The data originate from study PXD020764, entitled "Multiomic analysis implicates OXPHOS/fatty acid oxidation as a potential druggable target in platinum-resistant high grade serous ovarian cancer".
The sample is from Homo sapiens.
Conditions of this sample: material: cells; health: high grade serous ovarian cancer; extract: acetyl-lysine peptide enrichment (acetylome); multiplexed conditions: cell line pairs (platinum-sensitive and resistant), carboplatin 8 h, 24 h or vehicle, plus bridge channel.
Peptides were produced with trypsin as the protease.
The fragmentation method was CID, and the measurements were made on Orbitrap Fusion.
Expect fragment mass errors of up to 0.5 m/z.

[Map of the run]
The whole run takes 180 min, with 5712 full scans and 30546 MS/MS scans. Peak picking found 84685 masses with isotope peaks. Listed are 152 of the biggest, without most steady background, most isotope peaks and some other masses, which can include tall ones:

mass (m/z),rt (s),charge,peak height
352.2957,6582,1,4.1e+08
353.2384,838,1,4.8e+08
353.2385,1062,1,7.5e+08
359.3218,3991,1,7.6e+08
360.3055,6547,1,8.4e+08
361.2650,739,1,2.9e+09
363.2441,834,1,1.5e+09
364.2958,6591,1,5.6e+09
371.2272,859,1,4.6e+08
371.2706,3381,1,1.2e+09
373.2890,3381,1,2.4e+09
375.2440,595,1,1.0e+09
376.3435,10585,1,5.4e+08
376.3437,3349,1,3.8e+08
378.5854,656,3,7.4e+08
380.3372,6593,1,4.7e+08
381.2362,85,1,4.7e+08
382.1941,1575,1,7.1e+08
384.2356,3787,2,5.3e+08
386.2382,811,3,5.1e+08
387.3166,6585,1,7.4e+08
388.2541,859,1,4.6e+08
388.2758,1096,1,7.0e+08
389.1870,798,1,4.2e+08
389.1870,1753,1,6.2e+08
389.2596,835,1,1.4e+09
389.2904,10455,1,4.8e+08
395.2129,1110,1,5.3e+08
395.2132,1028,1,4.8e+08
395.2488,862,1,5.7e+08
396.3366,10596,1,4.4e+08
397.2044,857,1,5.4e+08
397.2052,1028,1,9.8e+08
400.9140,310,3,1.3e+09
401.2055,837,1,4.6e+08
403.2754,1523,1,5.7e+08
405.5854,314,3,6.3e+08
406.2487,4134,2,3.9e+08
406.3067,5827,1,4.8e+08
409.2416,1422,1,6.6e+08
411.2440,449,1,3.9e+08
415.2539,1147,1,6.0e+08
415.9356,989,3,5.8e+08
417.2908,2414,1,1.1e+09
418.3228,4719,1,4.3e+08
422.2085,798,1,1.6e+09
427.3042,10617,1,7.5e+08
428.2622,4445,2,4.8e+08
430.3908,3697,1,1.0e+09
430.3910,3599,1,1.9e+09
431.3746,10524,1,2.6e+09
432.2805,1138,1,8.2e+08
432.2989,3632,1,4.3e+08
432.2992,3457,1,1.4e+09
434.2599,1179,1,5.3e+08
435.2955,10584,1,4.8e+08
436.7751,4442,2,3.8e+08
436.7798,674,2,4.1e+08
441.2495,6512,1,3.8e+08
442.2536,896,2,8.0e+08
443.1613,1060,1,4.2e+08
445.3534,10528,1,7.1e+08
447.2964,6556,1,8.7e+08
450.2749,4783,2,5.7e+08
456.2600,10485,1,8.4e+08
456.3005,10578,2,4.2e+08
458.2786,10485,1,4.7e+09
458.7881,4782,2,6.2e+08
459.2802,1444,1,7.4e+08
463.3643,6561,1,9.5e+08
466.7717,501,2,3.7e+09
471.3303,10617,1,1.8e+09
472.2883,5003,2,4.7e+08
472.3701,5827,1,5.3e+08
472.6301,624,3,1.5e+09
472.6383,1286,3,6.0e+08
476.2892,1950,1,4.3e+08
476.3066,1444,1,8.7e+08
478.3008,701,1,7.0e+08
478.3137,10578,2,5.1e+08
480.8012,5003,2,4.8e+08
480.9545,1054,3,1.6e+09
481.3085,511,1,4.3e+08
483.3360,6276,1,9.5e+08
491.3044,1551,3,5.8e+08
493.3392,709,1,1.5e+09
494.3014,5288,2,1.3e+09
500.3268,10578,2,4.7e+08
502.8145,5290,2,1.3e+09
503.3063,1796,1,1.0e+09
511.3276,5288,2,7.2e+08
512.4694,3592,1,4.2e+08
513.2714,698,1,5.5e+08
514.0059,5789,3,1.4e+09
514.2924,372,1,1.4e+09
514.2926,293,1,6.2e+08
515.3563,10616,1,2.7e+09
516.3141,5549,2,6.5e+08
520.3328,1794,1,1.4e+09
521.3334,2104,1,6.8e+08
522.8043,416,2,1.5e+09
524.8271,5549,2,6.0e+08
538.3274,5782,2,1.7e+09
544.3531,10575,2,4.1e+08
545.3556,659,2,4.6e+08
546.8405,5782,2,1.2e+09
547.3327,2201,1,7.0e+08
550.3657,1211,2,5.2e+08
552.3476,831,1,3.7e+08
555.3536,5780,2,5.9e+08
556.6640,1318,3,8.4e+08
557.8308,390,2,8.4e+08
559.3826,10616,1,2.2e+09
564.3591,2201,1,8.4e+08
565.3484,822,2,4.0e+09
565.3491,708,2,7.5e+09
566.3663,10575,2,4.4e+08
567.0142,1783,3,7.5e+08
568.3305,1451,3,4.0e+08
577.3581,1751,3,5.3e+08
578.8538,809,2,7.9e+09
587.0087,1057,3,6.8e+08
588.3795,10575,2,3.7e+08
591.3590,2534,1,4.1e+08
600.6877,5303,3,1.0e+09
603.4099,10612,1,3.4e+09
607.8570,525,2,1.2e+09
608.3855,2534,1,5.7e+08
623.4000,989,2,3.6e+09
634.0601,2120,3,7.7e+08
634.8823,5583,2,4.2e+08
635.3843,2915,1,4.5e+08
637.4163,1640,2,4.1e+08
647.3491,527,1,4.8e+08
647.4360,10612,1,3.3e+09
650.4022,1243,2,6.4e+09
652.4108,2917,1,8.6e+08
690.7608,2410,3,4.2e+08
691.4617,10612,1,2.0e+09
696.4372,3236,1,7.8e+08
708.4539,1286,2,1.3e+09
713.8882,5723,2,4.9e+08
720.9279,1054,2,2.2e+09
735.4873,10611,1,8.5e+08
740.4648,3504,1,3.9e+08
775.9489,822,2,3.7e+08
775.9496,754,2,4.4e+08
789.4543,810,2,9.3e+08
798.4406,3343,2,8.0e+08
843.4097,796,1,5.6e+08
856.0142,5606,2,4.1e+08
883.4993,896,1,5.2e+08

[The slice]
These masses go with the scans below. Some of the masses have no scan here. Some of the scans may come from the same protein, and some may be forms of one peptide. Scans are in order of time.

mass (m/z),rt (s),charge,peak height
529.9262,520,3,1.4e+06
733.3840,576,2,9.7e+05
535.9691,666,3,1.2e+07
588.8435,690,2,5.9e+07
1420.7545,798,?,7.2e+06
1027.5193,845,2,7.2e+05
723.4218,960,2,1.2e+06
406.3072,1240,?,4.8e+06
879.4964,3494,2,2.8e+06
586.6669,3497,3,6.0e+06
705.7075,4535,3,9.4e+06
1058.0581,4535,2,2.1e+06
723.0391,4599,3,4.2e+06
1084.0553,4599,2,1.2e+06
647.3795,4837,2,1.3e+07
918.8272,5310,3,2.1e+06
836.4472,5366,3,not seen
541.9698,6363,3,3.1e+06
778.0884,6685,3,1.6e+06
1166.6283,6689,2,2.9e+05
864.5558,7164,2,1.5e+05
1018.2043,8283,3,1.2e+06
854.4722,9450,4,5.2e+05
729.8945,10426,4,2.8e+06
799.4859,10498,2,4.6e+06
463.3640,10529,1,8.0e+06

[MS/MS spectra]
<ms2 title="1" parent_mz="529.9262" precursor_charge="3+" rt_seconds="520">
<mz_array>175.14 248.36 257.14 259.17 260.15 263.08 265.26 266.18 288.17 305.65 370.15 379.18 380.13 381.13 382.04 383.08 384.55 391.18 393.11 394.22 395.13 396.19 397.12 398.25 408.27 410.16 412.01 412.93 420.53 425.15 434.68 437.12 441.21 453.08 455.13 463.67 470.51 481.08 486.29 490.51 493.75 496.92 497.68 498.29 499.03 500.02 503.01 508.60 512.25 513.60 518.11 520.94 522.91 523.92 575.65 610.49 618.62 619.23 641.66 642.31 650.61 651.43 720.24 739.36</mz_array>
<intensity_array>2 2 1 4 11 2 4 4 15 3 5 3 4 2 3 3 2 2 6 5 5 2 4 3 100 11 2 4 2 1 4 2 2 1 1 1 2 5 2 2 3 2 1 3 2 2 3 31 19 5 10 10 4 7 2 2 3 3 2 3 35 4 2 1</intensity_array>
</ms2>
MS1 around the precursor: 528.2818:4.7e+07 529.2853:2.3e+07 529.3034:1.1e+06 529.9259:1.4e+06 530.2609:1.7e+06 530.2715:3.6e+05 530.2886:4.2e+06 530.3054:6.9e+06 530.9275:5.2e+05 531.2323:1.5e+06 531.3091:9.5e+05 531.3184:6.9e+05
Proposed sequence: (+229.16)-NHEEEM(+15.99)K(+42.01)DLR
Estimated confidence: firm
Close rivals: n/a
Protein: Keratin, type I cytoskeletal 10 (KRT10, P13645) (or a close relative), a common contaminant
Annotated peaks: 288.17 is y2+, 720.24 is y5+, 508.60 is b6++, 650.61 is b8++

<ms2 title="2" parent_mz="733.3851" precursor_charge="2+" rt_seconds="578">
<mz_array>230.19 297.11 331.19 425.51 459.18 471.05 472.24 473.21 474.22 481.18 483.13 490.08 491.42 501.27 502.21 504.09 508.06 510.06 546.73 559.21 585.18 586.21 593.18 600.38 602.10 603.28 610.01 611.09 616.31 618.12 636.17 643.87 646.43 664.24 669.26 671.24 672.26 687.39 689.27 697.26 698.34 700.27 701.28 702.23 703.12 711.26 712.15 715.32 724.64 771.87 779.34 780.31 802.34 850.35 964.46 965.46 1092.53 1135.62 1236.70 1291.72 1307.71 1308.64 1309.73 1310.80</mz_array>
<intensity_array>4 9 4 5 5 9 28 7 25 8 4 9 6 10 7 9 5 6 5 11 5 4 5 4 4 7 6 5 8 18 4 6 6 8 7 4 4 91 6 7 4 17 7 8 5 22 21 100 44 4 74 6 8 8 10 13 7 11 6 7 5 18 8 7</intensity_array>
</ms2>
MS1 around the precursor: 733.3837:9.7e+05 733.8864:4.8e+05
Proposed sequence: (+229.16)-TK(+42.01)YDANQQAR
Estimated confidence: firm
Close rivals: n/a
Protein: Solute carrier family 35 member E1 (SLC35E1, Q96K37)
Annotated peaks: 502.21 is y4+, 616.31 is y5+, 687.39 is y6+, 802.34 is y7+, 965.46 is y8+, 1135.62 is y9+, 331.19 is b1+, 501.27 is b2+, 664.24 is b3+, 779.34 is b4+, 850.35 is b5+, 964.46 is b6+, 1092.53 is b7+, 1291.72 is b9+, 559.21 is y9-H2O++, 724.64 is prec-H2O++, 780.31 is b4+ 13C

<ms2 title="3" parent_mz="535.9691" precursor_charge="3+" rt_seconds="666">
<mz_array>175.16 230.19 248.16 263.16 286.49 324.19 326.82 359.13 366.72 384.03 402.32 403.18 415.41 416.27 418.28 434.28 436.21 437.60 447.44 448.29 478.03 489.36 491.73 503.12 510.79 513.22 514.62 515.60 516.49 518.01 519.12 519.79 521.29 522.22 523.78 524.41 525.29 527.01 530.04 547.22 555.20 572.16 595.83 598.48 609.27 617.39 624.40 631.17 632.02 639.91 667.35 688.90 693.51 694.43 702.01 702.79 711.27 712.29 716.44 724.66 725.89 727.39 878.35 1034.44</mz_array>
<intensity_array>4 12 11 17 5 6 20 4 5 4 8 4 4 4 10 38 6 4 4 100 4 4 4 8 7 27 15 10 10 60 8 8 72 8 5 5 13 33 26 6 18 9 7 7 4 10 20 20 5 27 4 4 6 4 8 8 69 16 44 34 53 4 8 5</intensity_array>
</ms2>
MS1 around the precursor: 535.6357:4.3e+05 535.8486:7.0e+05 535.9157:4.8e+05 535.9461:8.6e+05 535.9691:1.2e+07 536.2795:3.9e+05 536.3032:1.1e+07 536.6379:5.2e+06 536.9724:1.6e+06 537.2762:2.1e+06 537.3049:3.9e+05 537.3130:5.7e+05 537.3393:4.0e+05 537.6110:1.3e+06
Proposed sequence: (+229.16)-EGRPPEPTPAK(+42.01)R
Estimated confidence: firm
Close rivals: n/a
Protein: Serine/arginine repetitive matrix protein 2 (SRRM2, Q9UQ35)
Annotated peaks: 175.16 is y1+, 513.22 is y4+, 711.27 is y6+, 1034.44 is y9+, 518.01 is y9++, 624.40 is y11++, 359.13 is b1+, 572.16 is b3+, 448.29 is b6++, 547.22 is b8++, 631.17 is b10++, 716.44 is b11++, 555.20 is b3-NH3+, 530.04 is prec-H2O+++, 712.29 is y6+ 13C

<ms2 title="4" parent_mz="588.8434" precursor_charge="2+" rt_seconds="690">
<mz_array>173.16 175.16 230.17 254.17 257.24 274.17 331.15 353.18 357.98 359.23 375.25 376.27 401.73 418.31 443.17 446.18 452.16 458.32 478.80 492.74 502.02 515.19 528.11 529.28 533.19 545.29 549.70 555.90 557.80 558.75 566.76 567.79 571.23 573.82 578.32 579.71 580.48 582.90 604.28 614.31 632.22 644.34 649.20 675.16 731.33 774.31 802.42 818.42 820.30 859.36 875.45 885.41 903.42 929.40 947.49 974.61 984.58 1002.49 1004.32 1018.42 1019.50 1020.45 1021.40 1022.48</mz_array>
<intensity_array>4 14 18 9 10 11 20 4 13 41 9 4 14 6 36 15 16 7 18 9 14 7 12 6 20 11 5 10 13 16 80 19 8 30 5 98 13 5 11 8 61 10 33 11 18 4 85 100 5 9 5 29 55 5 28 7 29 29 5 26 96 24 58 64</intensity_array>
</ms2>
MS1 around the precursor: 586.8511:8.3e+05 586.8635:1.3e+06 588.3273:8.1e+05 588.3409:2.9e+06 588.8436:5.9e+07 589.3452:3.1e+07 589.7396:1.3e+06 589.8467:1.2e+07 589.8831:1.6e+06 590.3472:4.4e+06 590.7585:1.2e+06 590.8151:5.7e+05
Proposed sequence: (+229.16)-ESSVK(+42.01)TVR
Estimated confidence: firm
Close rivals: n/a
Protein: Bromodomain-containing protein 1 (BRD1, O95696)
Annotated peaks: 175.16 is y1+, 274.17 is y2+, 375.25 is y3+, 545.29 is y4+, 644.34 is y5+, 731.33 is y6+, 818.42 is y7+, 359.23 is b1+, 446.18 is b2+, 533.19 is b3+, 632.22 is b4+, 802.42 is b5+, 903.42 is b6+, 452.16 is b6++, 1002.49 is b7+, 515.19 is b3-H2O+, 614.31 is b4-H2O+, 885.41 is b6-H2O+, 984.58 is b7-H2O+, 331.15 is a1+, 418.31 is a2+, 604.28 is a4+, 774.31 is a5+, 875.45 is a6+, 579.71 is prec-H2O++

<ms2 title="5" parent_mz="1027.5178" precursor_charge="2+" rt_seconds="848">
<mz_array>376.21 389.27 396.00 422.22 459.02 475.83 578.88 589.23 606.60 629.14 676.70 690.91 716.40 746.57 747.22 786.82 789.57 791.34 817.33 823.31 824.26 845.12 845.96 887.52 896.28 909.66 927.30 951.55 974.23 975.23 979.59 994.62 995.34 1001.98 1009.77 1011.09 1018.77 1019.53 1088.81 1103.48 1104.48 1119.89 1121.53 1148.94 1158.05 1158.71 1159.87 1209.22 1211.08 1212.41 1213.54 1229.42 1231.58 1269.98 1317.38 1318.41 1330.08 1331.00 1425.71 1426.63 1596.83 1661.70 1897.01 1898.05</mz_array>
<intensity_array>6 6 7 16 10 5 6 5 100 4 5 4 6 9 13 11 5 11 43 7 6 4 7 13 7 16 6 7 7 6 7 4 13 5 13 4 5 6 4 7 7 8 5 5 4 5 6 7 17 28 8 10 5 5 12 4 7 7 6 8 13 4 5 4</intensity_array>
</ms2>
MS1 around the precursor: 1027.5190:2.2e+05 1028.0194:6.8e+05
Proposed sequence: (+229.16)-NDK(+42.01)SEEEQSSSSVK(+229.16)
Estimated confidence: good
Close rivals: n/a
Protein: Heterogeneous nuclear ribonucleoproteins C1/C2 (HNRNPC, P07910)
Annotated peaks: 376.21 is y1+, 823.31 is y6+, 951.55 is y7+, 1425.71 is y11+, 459.02 is b2+, 629.14 is b3+, 716.40 is b4+, 845.12 is b5+, 974.23 is b6+, 1103.48 is b7+, 1231.58 is b8+, 746.57 is b11++, 1661.70 is b13-NH3+, 817.33 is a5+

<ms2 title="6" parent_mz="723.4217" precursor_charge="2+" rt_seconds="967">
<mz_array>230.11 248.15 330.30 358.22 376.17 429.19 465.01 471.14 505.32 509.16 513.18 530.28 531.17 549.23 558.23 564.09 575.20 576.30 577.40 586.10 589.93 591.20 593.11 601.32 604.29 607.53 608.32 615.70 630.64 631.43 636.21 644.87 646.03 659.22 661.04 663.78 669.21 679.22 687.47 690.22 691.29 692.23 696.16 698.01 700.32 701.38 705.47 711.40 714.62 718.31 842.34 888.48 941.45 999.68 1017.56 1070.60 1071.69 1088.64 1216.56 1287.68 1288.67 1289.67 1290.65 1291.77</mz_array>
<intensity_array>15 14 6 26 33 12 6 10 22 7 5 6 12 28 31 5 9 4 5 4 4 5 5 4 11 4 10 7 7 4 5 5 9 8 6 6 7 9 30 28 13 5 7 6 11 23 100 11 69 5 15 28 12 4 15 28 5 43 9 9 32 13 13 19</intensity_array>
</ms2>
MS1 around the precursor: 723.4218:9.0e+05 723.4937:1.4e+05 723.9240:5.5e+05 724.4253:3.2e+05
Proposed sequence: (+229.16)-QAEK(+42.01)NVEK(+229.16)
Estimated confidence: firm
Close rivals: n/a
Protein: Large ribosomal subunit protein uL13 (RPL13A, P40429)
Annotated peaks: 376.17 is y1+, 505.32 is y2+, 604.29 is y3+, 718.31 is y4+, 888.48 is y5+, 1017.56 is y6+, 509.16 is y6++, 1088.64 is y7+, 358.22 is b1+, 429.19 is b2+, 558.23 is b3+, 842.34 is b5+, 941.45 is b6+, 701.38 is y4-NH3+, 711.40 is b4-NH3+, 330.30 is a1+, 530.28 is a3+, 700.32 is y4-H2O+ or a4+, 1070.60 is b7+ or y7-H2O+, 714.62 is prec-H2O++

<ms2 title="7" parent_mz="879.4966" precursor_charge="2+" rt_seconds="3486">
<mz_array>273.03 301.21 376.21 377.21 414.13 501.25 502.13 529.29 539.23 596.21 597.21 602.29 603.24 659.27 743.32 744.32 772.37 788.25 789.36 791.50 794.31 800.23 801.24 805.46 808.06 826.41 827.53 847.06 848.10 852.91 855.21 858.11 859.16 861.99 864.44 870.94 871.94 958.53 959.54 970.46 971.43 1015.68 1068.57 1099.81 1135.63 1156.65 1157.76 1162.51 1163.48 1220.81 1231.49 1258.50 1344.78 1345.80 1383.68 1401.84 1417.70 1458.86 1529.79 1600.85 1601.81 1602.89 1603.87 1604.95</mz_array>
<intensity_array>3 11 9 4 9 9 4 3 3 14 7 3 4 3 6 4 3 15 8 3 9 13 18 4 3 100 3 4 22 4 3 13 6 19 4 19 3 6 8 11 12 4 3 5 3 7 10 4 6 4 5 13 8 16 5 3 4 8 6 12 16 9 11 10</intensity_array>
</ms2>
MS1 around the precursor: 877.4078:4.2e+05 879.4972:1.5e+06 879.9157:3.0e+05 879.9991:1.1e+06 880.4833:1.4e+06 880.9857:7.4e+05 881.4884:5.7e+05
Proposed sequence: (+229.16)-ALSTGEK(+42.01)GFGYK(+229.16)
Estimated confidence: firm
Close rivals: n/a
Protein: Peptidyl-prolyl cis-trans isomerase A (PPIA, P62937)
Annotated peaks: 376.21 is y1+, 539.23 is y2+, 596.21 is y3+, 743.32 is y4+, 800.23 is y5+, 970.46 is y6+, 1156.65 is y8+, 301.21 is b1+, 414.13 is b2+, 501.25 is b3+, 602.29 is b4+, 659.27 is b5+, 788.25 is b6+, 958.53 is b7+, 1162.51 is b9+, 273.03 is a1+, 597.21 is y3+ 13C, 744.32 is y4+ 13C, 789.36 is b6+ 13C

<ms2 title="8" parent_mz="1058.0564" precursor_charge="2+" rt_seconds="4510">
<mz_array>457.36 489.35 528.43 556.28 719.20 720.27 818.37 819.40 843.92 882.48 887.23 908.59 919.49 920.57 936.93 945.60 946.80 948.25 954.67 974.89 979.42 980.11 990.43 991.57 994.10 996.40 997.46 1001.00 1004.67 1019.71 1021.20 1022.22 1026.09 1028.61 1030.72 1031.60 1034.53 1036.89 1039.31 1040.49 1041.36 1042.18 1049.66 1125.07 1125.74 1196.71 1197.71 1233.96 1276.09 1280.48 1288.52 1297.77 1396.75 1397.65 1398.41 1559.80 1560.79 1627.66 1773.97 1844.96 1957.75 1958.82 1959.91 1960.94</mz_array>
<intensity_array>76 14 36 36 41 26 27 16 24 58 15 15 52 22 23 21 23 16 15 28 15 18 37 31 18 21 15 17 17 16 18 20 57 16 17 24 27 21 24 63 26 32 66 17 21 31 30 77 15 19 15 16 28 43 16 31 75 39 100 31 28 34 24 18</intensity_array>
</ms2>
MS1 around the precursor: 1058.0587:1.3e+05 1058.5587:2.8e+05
Proposed sequence: (+229.16)-INVYYNEATGGK(+42.01)YVPR
Estimated confidence: firm
Close rivals: n/a
Protein: Tubulin beta-4B chain (TUBB4B, P68371)
Annotated peaks: 818.37 is y7+, 919.49 is y8+, 990.43 is y9+, 1233.96 is y11+, 1396.75 is y12+, 1559.80 is y13+, 887.23 is y15++, 457.36 is b2+, 556.28 is b3+, 719.20 is b4+, 882.48 is b5+, 996.40 is b6+, 1125.74 is b7+, 1196.71 is b8+, 1297.77 is b9+, 979.42 is b6-NH3+, 528.43 is a3+, 819.40 is y7+ 13C, 920.57 is y8+ 13C, 997.46 is b6+ 13C, 1197.71 is b8+ 13C

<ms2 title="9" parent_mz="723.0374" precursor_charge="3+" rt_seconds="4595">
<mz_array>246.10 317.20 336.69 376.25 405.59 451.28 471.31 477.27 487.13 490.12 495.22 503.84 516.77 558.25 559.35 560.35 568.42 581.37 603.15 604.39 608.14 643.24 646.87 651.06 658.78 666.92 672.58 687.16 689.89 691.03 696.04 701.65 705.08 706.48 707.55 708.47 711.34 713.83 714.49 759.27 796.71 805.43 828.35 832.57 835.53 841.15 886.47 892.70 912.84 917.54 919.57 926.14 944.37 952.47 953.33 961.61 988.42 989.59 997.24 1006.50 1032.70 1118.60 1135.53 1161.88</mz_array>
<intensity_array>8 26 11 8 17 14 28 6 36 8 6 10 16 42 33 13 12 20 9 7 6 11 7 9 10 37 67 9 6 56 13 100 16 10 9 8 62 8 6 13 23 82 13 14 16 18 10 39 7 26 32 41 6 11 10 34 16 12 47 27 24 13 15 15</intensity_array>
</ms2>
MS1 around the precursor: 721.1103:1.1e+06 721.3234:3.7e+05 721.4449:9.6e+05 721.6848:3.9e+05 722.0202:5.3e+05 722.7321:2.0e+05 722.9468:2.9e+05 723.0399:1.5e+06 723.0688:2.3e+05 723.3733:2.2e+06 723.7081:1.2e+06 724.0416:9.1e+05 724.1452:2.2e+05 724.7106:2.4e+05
Proposed sequence: (+229.16)-SELISC(+57.02)IENGNYAK(+42.01)AAR
Estimated confidence: firm
Close rivals: n/a
Protein: Bromodomain-containing protein 1 (BRD1, O95696)
Annotated peaks: 246.10 is y2+, 487.13 is y4+, 558.25 is y5+, 835.53 is y7+, 892.70 is y8+, 1006.50 is y9+, 503.84 is y9++, 1135.53 is y10+, 568.42 is y10++, 705.08 is y12++, 672.58 is b4+, 759.27 is b5+, 919.57 is b6+, 1032.70 is b7+, 581.37 is b8++, 666.92 is b10++, 841.15 is b13++, 961.61 is b15++, 997.24 is b16++, 696.04 is y12-H2O++, 952.47 is b15-H2O++, 317.20 is y3+ or b1+, 926.14 is y16++ or b14++

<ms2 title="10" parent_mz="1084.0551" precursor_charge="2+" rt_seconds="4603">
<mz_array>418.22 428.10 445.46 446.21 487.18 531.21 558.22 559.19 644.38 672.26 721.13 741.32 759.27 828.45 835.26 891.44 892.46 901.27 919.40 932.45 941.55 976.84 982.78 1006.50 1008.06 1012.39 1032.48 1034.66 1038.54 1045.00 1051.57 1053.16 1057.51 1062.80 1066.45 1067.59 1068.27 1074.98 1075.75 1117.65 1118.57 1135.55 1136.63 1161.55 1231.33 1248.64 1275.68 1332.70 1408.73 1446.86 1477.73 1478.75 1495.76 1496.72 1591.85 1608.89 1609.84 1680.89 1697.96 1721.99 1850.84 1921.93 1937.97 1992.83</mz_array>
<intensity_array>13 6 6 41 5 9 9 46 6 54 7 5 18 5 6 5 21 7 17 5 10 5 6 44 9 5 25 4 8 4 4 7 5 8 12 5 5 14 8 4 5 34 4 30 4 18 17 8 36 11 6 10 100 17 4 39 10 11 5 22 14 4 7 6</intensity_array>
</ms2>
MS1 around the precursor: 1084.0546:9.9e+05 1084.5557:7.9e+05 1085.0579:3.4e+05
The same neutral mass as scan 9, at another charge and at about the same time. Recurring here: that scan's b6+, b7+, y4+, y5+, y7+, y8+, y9+ and y10+.
Proposed sequence: (+229.16)-SELISC(+57.02)IENGNYAK(+42.01)AAR
Estimated confidence: firm
Close rivals: n/a
Protein: Bromodomain-containing protein 1 (BRD1, O95696)
Annotated peaks: 487.18 is y4+, 558.22 is y5+, 835.26 is y7+, 892.46 is y8+, 1006.50 is y9+, 1135.55 is y10+, 1248.64 is y11+, 1408.73 is y12+, 1495.76 is y13+, 1608.89 is y14+, 1721.99 is y15+, 446.21 is b2+, 559.19 is b3+, 672.26 is b4+, 759.27 is b5+, 919.40 is b6+, 1032.48 is b7+, 1161.55 is b8+, 1275.68 is b9+, 1332.70 is b10+, 1446.86 is b11+, 1680.89 is b13+, 1921.93 is b15+, 1992.83 is b16+, 1117.65 is y10-H2O+, 1118.57 is y10-NH3+, 1477.73 is y13-H2O+, 1478.75 is y13-NH3+, 428.10 is b2-H2O+, 741.32 is b5-H2O+, 901.27 is b6-H2O+, 418.22 is a2+, 531.21 is a3+, 644.38 is a4+, 891.44 is a6+, 1850.84 is y16+ or b14+, 1074.98 is prec-H2O++, 1136.63 is y10+ 13C, 1496.72 is y13+ 13C

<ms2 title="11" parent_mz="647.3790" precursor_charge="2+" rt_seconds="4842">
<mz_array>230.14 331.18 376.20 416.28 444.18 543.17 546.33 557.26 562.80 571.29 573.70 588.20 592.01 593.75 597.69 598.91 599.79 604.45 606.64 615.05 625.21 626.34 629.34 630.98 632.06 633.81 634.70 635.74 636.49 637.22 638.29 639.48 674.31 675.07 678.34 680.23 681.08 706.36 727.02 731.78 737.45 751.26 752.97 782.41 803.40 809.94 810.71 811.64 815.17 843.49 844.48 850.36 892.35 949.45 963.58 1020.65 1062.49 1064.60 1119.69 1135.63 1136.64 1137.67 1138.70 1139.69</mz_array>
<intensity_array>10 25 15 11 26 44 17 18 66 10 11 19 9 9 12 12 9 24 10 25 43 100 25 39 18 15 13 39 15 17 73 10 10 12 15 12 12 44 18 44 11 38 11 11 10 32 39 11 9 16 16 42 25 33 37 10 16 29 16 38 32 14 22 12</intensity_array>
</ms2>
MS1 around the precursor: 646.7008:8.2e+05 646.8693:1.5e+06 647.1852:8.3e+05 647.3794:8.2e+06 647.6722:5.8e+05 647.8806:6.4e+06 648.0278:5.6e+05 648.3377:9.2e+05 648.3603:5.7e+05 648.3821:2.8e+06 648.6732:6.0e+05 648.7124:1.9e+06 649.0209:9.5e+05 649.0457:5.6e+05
Proposed sequence: (+229.16)-TIVYWGIGR
Estimated confidence: firm
Close rivals: n/a
Protein: DNA mismatch repair protein Msh6 (MSH6, P52701)
Annotated peaks: 588.20 is y5+, 751.26 is y6+, 376.20 is y6++, 850.36 is y7+, 963.58 is y8+, 331.18 is b1+, 444.18 is b2+, 543.17 is b3+, 706.36 is b4+, 892.35 is b5+, 949.45 is b6+, 1062.49 is b7+, 1119.69 is b8+, 416.28 is a2+, 678.34 is a4+, 638.29 is prec-H2O++

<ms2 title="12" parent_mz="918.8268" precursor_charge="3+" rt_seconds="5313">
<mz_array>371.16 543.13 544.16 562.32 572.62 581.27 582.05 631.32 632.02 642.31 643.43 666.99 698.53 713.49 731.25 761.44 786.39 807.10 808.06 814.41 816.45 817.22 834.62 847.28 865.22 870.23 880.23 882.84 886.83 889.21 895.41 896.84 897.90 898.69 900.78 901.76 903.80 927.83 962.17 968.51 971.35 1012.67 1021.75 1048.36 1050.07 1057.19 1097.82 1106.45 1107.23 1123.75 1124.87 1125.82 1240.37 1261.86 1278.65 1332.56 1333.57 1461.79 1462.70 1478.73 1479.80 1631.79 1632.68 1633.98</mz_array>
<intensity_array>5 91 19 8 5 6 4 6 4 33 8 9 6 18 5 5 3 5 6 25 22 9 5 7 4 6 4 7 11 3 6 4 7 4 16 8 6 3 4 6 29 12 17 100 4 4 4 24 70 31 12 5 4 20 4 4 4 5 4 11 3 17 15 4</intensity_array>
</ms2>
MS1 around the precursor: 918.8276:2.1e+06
Proposed sequence: (+229.16)-GDVASC(+57.02)NTQVAEK(+42.01)PVLTAVPGITR
Estimated confidence: firm
Close rivals: n/a
Protein: Zinc finger CCCH domain-containing protein 11A (ZC3H11A, O75152)
Annotated peaks: 543.13 is y5+, 642.31 is y6+, 713.49 is y7+, 814.41 is y8+, 1123.75 is y11+, 562.32 is y11++, 968.51 is y18++, 1332.56 is b11+, 666.99 is b11++, 1461.79 is b12+, 731.25 is b12++, 1631.79 is b13+, 816.45 is b13++, 865.22 is b14++, 971.35 is b16++, 1021.75 is b17++, 1057.19 is b18++, 1106.45 is b19++, 1240.37 is b22++, 371.16 is y3-H2O+, 1012.67 is b17-H2O++, 1048.36 is y19++ or b18-H2O++, 544.16 is y5+ 13C, 643.43 is y6+ 13C, 1124.87 is y11+ 13C, 1462.70 is b12+ 13C, 1632.68 is b13+ 13C

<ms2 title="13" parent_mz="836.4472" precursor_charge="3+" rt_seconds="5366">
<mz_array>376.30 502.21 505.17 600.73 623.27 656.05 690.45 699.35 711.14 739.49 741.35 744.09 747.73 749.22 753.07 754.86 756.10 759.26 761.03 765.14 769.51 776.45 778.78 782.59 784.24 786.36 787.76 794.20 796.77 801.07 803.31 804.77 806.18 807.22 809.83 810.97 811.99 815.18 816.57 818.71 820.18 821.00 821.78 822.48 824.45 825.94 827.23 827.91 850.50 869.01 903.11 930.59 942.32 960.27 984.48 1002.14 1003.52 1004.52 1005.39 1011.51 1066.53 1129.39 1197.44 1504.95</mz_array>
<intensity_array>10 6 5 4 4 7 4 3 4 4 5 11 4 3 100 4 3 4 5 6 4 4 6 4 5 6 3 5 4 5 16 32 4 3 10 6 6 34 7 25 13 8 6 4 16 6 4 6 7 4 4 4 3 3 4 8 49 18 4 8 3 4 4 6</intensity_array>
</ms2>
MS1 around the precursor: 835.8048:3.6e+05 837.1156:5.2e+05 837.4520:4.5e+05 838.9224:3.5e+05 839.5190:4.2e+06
Proposed sequence: (+229.16)-LSSASTGK(+42.01)PPLSVEDDFEK(+229.16)
Estimated confidence: firm
Close rivals: n/a
Protein: Zinc finger CCCH domain-containing protein 11A (ZC3H11A, O75152) (or a close relative)
Annotated peaks: 376.30 is y1+, 1011.51 is y6+, 1504.95 is y11+, 753.07 is y11++, 776.45 is b6+, 1003.52 is b8+, 1002.14 is b17++, 1066.53 is b18++, 744.09 is y11-H2O++, 804.77 is b14-H2O++, 1004.52 is b8+ 13C

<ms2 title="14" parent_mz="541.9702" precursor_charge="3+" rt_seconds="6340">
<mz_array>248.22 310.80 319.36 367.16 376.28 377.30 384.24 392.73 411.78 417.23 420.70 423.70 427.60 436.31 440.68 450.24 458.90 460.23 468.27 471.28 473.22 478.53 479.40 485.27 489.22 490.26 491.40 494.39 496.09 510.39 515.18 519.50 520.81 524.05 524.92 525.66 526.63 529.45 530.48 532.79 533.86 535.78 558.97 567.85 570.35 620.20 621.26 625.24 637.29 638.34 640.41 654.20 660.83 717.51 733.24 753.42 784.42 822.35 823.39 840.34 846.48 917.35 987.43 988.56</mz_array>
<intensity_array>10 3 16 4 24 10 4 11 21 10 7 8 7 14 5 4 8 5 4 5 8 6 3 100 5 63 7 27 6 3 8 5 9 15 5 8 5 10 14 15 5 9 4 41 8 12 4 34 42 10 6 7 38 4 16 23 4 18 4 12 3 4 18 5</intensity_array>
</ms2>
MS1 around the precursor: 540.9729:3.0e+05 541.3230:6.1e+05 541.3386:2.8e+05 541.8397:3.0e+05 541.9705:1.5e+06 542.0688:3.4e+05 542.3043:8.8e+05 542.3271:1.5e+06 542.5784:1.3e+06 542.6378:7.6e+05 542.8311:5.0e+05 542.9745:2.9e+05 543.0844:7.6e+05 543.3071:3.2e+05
Proposed sequence: (+229.16)-GYGFVSFFNK(+229.16)
Estimated confidence: firm
Close rivals: n/a
Protein: Cytotoxic granule associated RNA binding protein TIA1 (TIA1, P31483)
Annotated peaks: 376.28 is y1+, 490.26 is y2+, 637.29 is y3+, 319.36 is y3++, 784.42 is y4+, 392.73 is y4++, 436.31 is y5++, 450.24 is b2+, 654.20 is b4+, 753.42 is b5+, 840.34 is b6+, 420.70 is b6++, 987.43 is b7+, 494.39 is b7++, 567.85 is b8++, 625.24 is b9++, 473.22 is y2-NH3+, 620.20 is y3-NH3+, 489.22 is b3-H2O+, 822.35 is b6-H2O+, 411.78 is b6-H2O++, 485.27 is b7-H2O++, 660.83 is y9-H2O++ or y9-NH3++, 491.40 is y2+ 13C, 621.26 is y3-NH3+ 13C, 638.34 is y3+ 13C, 823.39 is b6-H2O+ 13C, 988.56 is b7+ 13C

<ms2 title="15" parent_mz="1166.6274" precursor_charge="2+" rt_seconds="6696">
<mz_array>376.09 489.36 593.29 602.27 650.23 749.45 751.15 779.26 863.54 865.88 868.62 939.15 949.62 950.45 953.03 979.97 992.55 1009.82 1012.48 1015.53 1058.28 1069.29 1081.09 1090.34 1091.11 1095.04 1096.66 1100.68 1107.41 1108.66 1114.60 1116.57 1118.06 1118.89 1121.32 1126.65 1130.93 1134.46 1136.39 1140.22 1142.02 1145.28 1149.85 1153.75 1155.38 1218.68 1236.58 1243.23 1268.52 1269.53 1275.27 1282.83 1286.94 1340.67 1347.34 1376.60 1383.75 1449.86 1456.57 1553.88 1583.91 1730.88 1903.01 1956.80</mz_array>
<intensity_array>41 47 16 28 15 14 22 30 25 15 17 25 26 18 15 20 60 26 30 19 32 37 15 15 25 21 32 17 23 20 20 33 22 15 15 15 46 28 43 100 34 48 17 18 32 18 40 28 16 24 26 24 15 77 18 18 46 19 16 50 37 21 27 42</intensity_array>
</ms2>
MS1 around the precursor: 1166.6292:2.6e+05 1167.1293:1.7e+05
Proposed sequence: (+229.16)-SIYGEK(+42.01)FEDENFILK(+229.16)
Estimated confidence: firm
Close rivals: n/a
Protein: Peptidyl-prolyl cis-trans isomerase A (PPIA, P62937)
Annotated peaks: 376.09 is y1+, 489.36 is y2+, 602.27 is y3+, 749.45 is y4+, 863.54 is y5+, 992.55 is y6+, 1107.41 is y7+, 1236.58 is y8+, 1383.75 is y9+, 1553.88 is y10+, 1903.01 is y13+, 593.29 is b3+, 650.23 is b4+, 779.26 is b5+, 949.62 is b6+, 1096.66 is b7+, 1340.67 is b9+, 1583.91 is b11+, 1730.88 is b12+, 865.88 is b12++, 1956.80 is b14+, 1218.68 is y8-H2O+, 950.45 is b6+ 13C

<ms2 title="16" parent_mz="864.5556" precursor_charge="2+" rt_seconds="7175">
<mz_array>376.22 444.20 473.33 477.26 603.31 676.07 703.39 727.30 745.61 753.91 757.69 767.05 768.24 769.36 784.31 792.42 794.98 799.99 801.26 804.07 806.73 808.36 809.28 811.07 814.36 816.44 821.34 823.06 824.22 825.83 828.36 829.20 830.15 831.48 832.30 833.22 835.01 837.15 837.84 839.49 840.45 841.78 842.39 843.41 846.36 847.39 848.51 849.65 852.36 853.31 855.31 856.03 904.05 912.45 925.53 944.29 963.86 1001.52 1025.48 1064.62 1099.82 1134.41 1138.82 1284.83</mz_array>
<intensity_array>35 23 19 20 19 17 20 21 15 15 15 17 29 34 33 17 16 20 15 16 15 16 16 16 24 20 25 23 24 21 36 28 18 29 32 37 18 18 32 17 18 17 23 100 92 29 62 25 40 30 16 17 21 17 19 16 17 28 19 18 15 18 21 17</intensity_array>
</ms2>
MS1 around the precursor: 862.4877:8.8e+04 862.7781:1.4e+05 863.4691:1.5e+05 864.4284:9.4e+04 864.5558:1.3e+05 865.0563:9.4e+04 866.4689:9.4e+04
Proposed sequence: (+229.16)-VDK(+42.01)IGQILLTK(+229.16)
Estimated confidence: firm
Close rivals: n/a
Protein: Nuclear receptor coactivator 6 (NCOA6, Q14686)
Annotated peaks: 376.22 is y1+, 477.26 is y2+, 703.39 is y4+, 816.44 is y5+, 1001.52 is y7+, 1284.83 is y9+, 444.20 is b2+, 727.30 is b4+, 784.31 is b5+, 912.45 is b6+, 1025.48 is b7+, 855.31 is prec-H2O++

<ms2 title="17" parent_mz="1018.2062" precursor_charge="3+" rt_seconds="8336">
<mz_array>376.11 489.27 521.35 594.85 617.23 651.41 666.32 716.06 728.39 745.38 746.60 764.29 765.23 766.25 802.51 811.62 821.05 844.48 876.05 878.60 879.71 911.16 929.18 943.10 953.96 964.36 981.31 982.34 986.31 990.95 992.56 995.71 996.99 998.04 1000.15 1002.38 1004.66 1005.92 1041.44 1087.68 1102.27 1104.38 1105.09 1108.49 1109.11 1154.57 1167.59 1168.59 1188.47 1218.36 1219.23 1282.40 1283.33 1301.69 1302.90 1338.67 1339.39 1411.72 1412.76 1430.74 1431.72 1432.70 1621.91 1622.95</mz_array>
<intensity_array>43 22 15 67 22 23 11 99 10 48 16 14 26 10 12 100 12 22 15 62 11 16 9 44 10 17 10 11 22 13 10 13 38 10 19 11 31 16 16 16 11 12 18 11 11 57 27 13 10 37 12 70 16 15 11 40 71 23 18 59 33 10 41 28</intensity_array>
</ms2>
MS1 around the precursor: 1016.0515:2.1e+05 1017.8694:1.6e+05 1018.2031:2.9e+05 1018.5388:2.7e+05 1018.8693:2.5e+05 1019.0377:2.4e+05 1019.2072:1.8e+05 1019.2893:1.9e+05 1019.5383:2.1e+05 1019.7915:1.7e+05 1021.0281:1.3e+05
Proposed sequence: unidentified

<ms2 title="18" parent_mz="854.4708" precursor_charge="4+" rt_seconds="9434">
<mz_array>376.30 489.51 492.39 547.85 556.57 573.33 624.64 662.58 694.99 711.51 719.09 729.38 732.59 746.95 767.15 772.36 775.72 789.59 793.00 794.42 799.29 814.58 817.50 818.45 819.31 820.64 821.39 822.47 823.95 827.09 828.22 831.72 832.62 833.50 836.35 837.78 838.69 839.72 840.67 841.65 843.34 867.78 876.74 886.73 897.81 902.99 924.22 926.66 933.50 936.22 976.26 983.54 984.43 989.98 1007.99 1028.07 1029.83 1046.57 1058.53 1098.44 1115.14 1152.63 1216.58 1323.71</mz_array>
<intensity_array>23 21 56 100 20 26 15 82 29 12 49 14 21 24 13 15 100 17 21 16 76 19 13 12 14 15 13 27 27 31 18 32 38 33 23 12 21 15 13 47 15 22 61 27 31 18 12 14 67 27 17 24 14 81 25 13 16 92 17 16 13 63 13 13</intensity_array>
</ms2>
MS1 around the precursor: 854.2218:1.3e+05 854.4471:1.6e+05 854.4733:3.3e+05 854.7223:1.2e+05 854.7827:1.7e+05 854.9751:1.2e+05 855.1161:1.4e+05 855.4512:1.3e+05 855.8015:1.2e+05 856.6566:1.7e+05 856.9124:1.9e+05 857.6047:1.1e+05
Proposed sequence: (+229.16)-NLSSDDAN(+0.98)VLVWHALLLPDQPPYHLK(+229.16)
Estimated confidence: tentative
Close rivals: (+229.16)-N(+0.98)LSSDDANVLVWHALLLPDQPPYHLK(+229.16) - speculative
Protein: Ubiquitin/ISG15-conjugating enzyme E2 L6 (UBE2L6, O14933), if the peptide is right
Annotated peaks, taking the likeliest candidate: 376.30 is y1+, 489.51 is y2+, 789.59 is y4+, 886.73 is y5+, 983.54 is y6+, 492.39 is y6++, 556.57 is y7++, 1323.71 is y9+, 662.58 is y9++, 719.09 is y10++, 775.72 is y11++, 867.78 is y13++, 936.22 is y14++, 624.64 is y14+++, 841.65 is b13++, 876.74 is b14++, 933.50 is b15++, 989.98 is b16++, 1046.57 is b17++, 1152.63 is b19++, 1216.58 is b20++, 772.36 is y4-NH3+, 729.38 is b5-NH3+, 843.34 is b6-H2O+, 984.43 is y6+ 13C

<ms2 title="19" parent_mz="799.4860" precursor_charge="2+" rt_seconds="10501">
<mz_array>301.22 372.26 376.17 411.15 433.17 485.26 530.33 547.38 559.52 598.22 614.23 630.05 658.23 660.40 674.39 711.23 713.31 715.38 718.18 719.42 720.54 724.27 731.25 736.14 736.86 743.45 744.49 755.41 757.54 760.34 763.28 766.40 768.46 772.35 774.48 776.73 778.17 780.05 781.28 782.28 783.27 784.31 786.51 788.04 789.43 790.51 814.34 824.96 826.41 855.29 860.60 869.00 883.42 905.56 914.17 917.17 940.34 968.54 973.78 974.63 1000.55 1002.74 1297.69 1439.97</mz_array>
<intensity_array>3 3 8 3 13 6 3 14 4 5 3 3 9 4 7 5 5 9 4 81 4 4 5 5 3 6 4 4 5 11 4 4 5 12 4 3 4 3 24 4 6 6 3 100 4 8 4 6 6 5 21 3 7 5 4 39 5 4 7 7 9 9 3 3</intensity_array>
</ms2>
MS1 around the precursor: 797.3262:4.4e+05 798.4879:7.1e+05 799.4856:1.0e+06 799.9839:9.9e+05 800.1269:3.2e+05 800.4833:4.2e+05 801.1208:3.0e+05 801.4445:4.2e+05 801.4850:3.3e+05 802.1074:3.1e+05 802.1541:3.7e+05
Proposed sequence: (+229.16)-AALLWALAAALER
Estimated confidence: good
Close rivals: n/a
Protein: Aldehyde dehydrogenase family 16 member A1 (ALDH16A1, Q8IZ83)
Annotated peaks: 743.45 is y7+, 814.34 is y8+, 1000.55 is y9+, 1297.69 is y12+, 301.22 is b1+, 372.26 is b2+, 485.26 is b3+, 968.54 is b7+, 766.40 is b5-H2O+, 790.51 is prec-H2O++

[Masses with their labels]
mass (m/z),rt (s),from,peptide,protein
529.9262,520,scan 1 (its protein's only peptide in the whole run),(+229.16)-NHEEEM(+15.99)K(+42.01)DLR,"KRT10 (or a close relative), a contaminant (rests on one peptide)"
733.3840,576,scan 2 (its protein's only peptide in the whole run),(+229.16)-TK(+42.01)YDANQQAR,SLC35E1 (rests on one peptide)
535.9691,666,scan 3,(+229.16)-EGRPPEPTPAK(+42.01)R,SRRM2
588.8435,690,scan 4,(+229.16)-ESSVK(+42.01)TVR,BRD1
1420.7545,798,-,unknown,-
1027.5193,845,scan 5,(+229.16)-NDK(+42.01)SEEEQSSSSVK(+229.16),HNRNPC
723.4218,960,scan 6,(+229.16)-QAEK(+42.01)NVEK(+229.16),RPL13A
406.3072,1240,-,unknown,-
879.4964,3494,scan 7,(+229.16)-ALSTGEK(+42.01)GFGYK(+229.16),PPIA
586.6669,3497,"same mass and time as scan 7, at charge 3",(+229.16)-ALSTGEK(+42.01)GFGYK(+229.16),PPIA
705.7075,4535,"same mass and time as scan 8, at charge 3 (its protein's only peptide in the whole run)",(+229.16)-INVYYNEATGGK(+42.01)YVPR,TUBB4B (rests on one peptide)
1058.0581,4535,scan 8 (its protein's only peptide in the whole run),(+229.16)-INVYYNEATGGK(+42.01)YVPR,TUBB4B (rests on one peptide)
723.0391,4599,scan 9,(+229.16)-SELISC(+57.02)IENGNYAK(+42.01)AAR,BRD1
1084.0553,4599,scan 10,(+229.16)-SELISC(+57.02)IENGNYAK(+42.01)AAR,BRD1
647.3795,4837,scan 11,(+229.16)-TIVYWGIGR,MSH6
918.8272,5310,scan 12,(+229.16)-GDVASC(+57.02)NTQVAEK(+42.01)PVLTAVPGITR,ZC3H11A
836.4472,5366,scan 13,(+229.16)-LSSASTGK(+42.01)PPLSVEDDFEK(+229.16),ZC3H11A (or a close relative)
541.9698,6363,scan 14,(+229.16)-GYGFVSFFNK(+229.16),TIA1
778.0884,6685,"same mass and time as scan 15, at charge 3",(+229.16)-SIYGEK(+42.01)FEDENFILK(+229.16),PPIA
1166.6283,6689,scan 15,(+229.16)-SIYGEK(+42.01)FEDENFILK(+229.16),PPIA
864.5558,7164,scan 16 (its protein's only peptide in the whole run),(+229.16)-VDK(+42.01)IGQILLTK(+229.16),NCOA6 (rests on one peptide)
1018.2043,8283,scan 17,unknown,-
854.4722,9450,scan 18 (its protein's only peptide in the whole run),(+229.16)-NLSSDDAN(+0.98)VLVWHALLLPDQPPYHLK(+229.16) (only a guess),"UBE2L6, if the peptide is right (rests on one peptide)"
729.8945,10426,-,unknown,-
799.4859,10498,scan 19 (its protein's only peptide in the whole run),(+229.16)-AALLWALAAALER,ALDH16A1 (rests on one peptide)
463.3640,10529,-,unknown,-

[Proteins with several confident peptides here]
- Scans 4, 9 and 10: 2 peptides of Bromodomain-containing protein 1 (BRD1, O95696). These scans cover residues 414-421 and 890-906 of its 1058 residues.
- Scans 7 and 15: 2 peptides of Peptidyl-prolyl cis-trans isomerase A (PPIA, P62937). These scans cover residues 38-49 and 77-91 of its 165 residues.
- Scans 12 and 13: 2 peptides of Zinc finger CCCH domain-containing protein 11A (ZC3H11A, O75152). These scans cover residues 583-606 and 757-775 of its 810 residues. 1 of the peptides could also come from a close relative.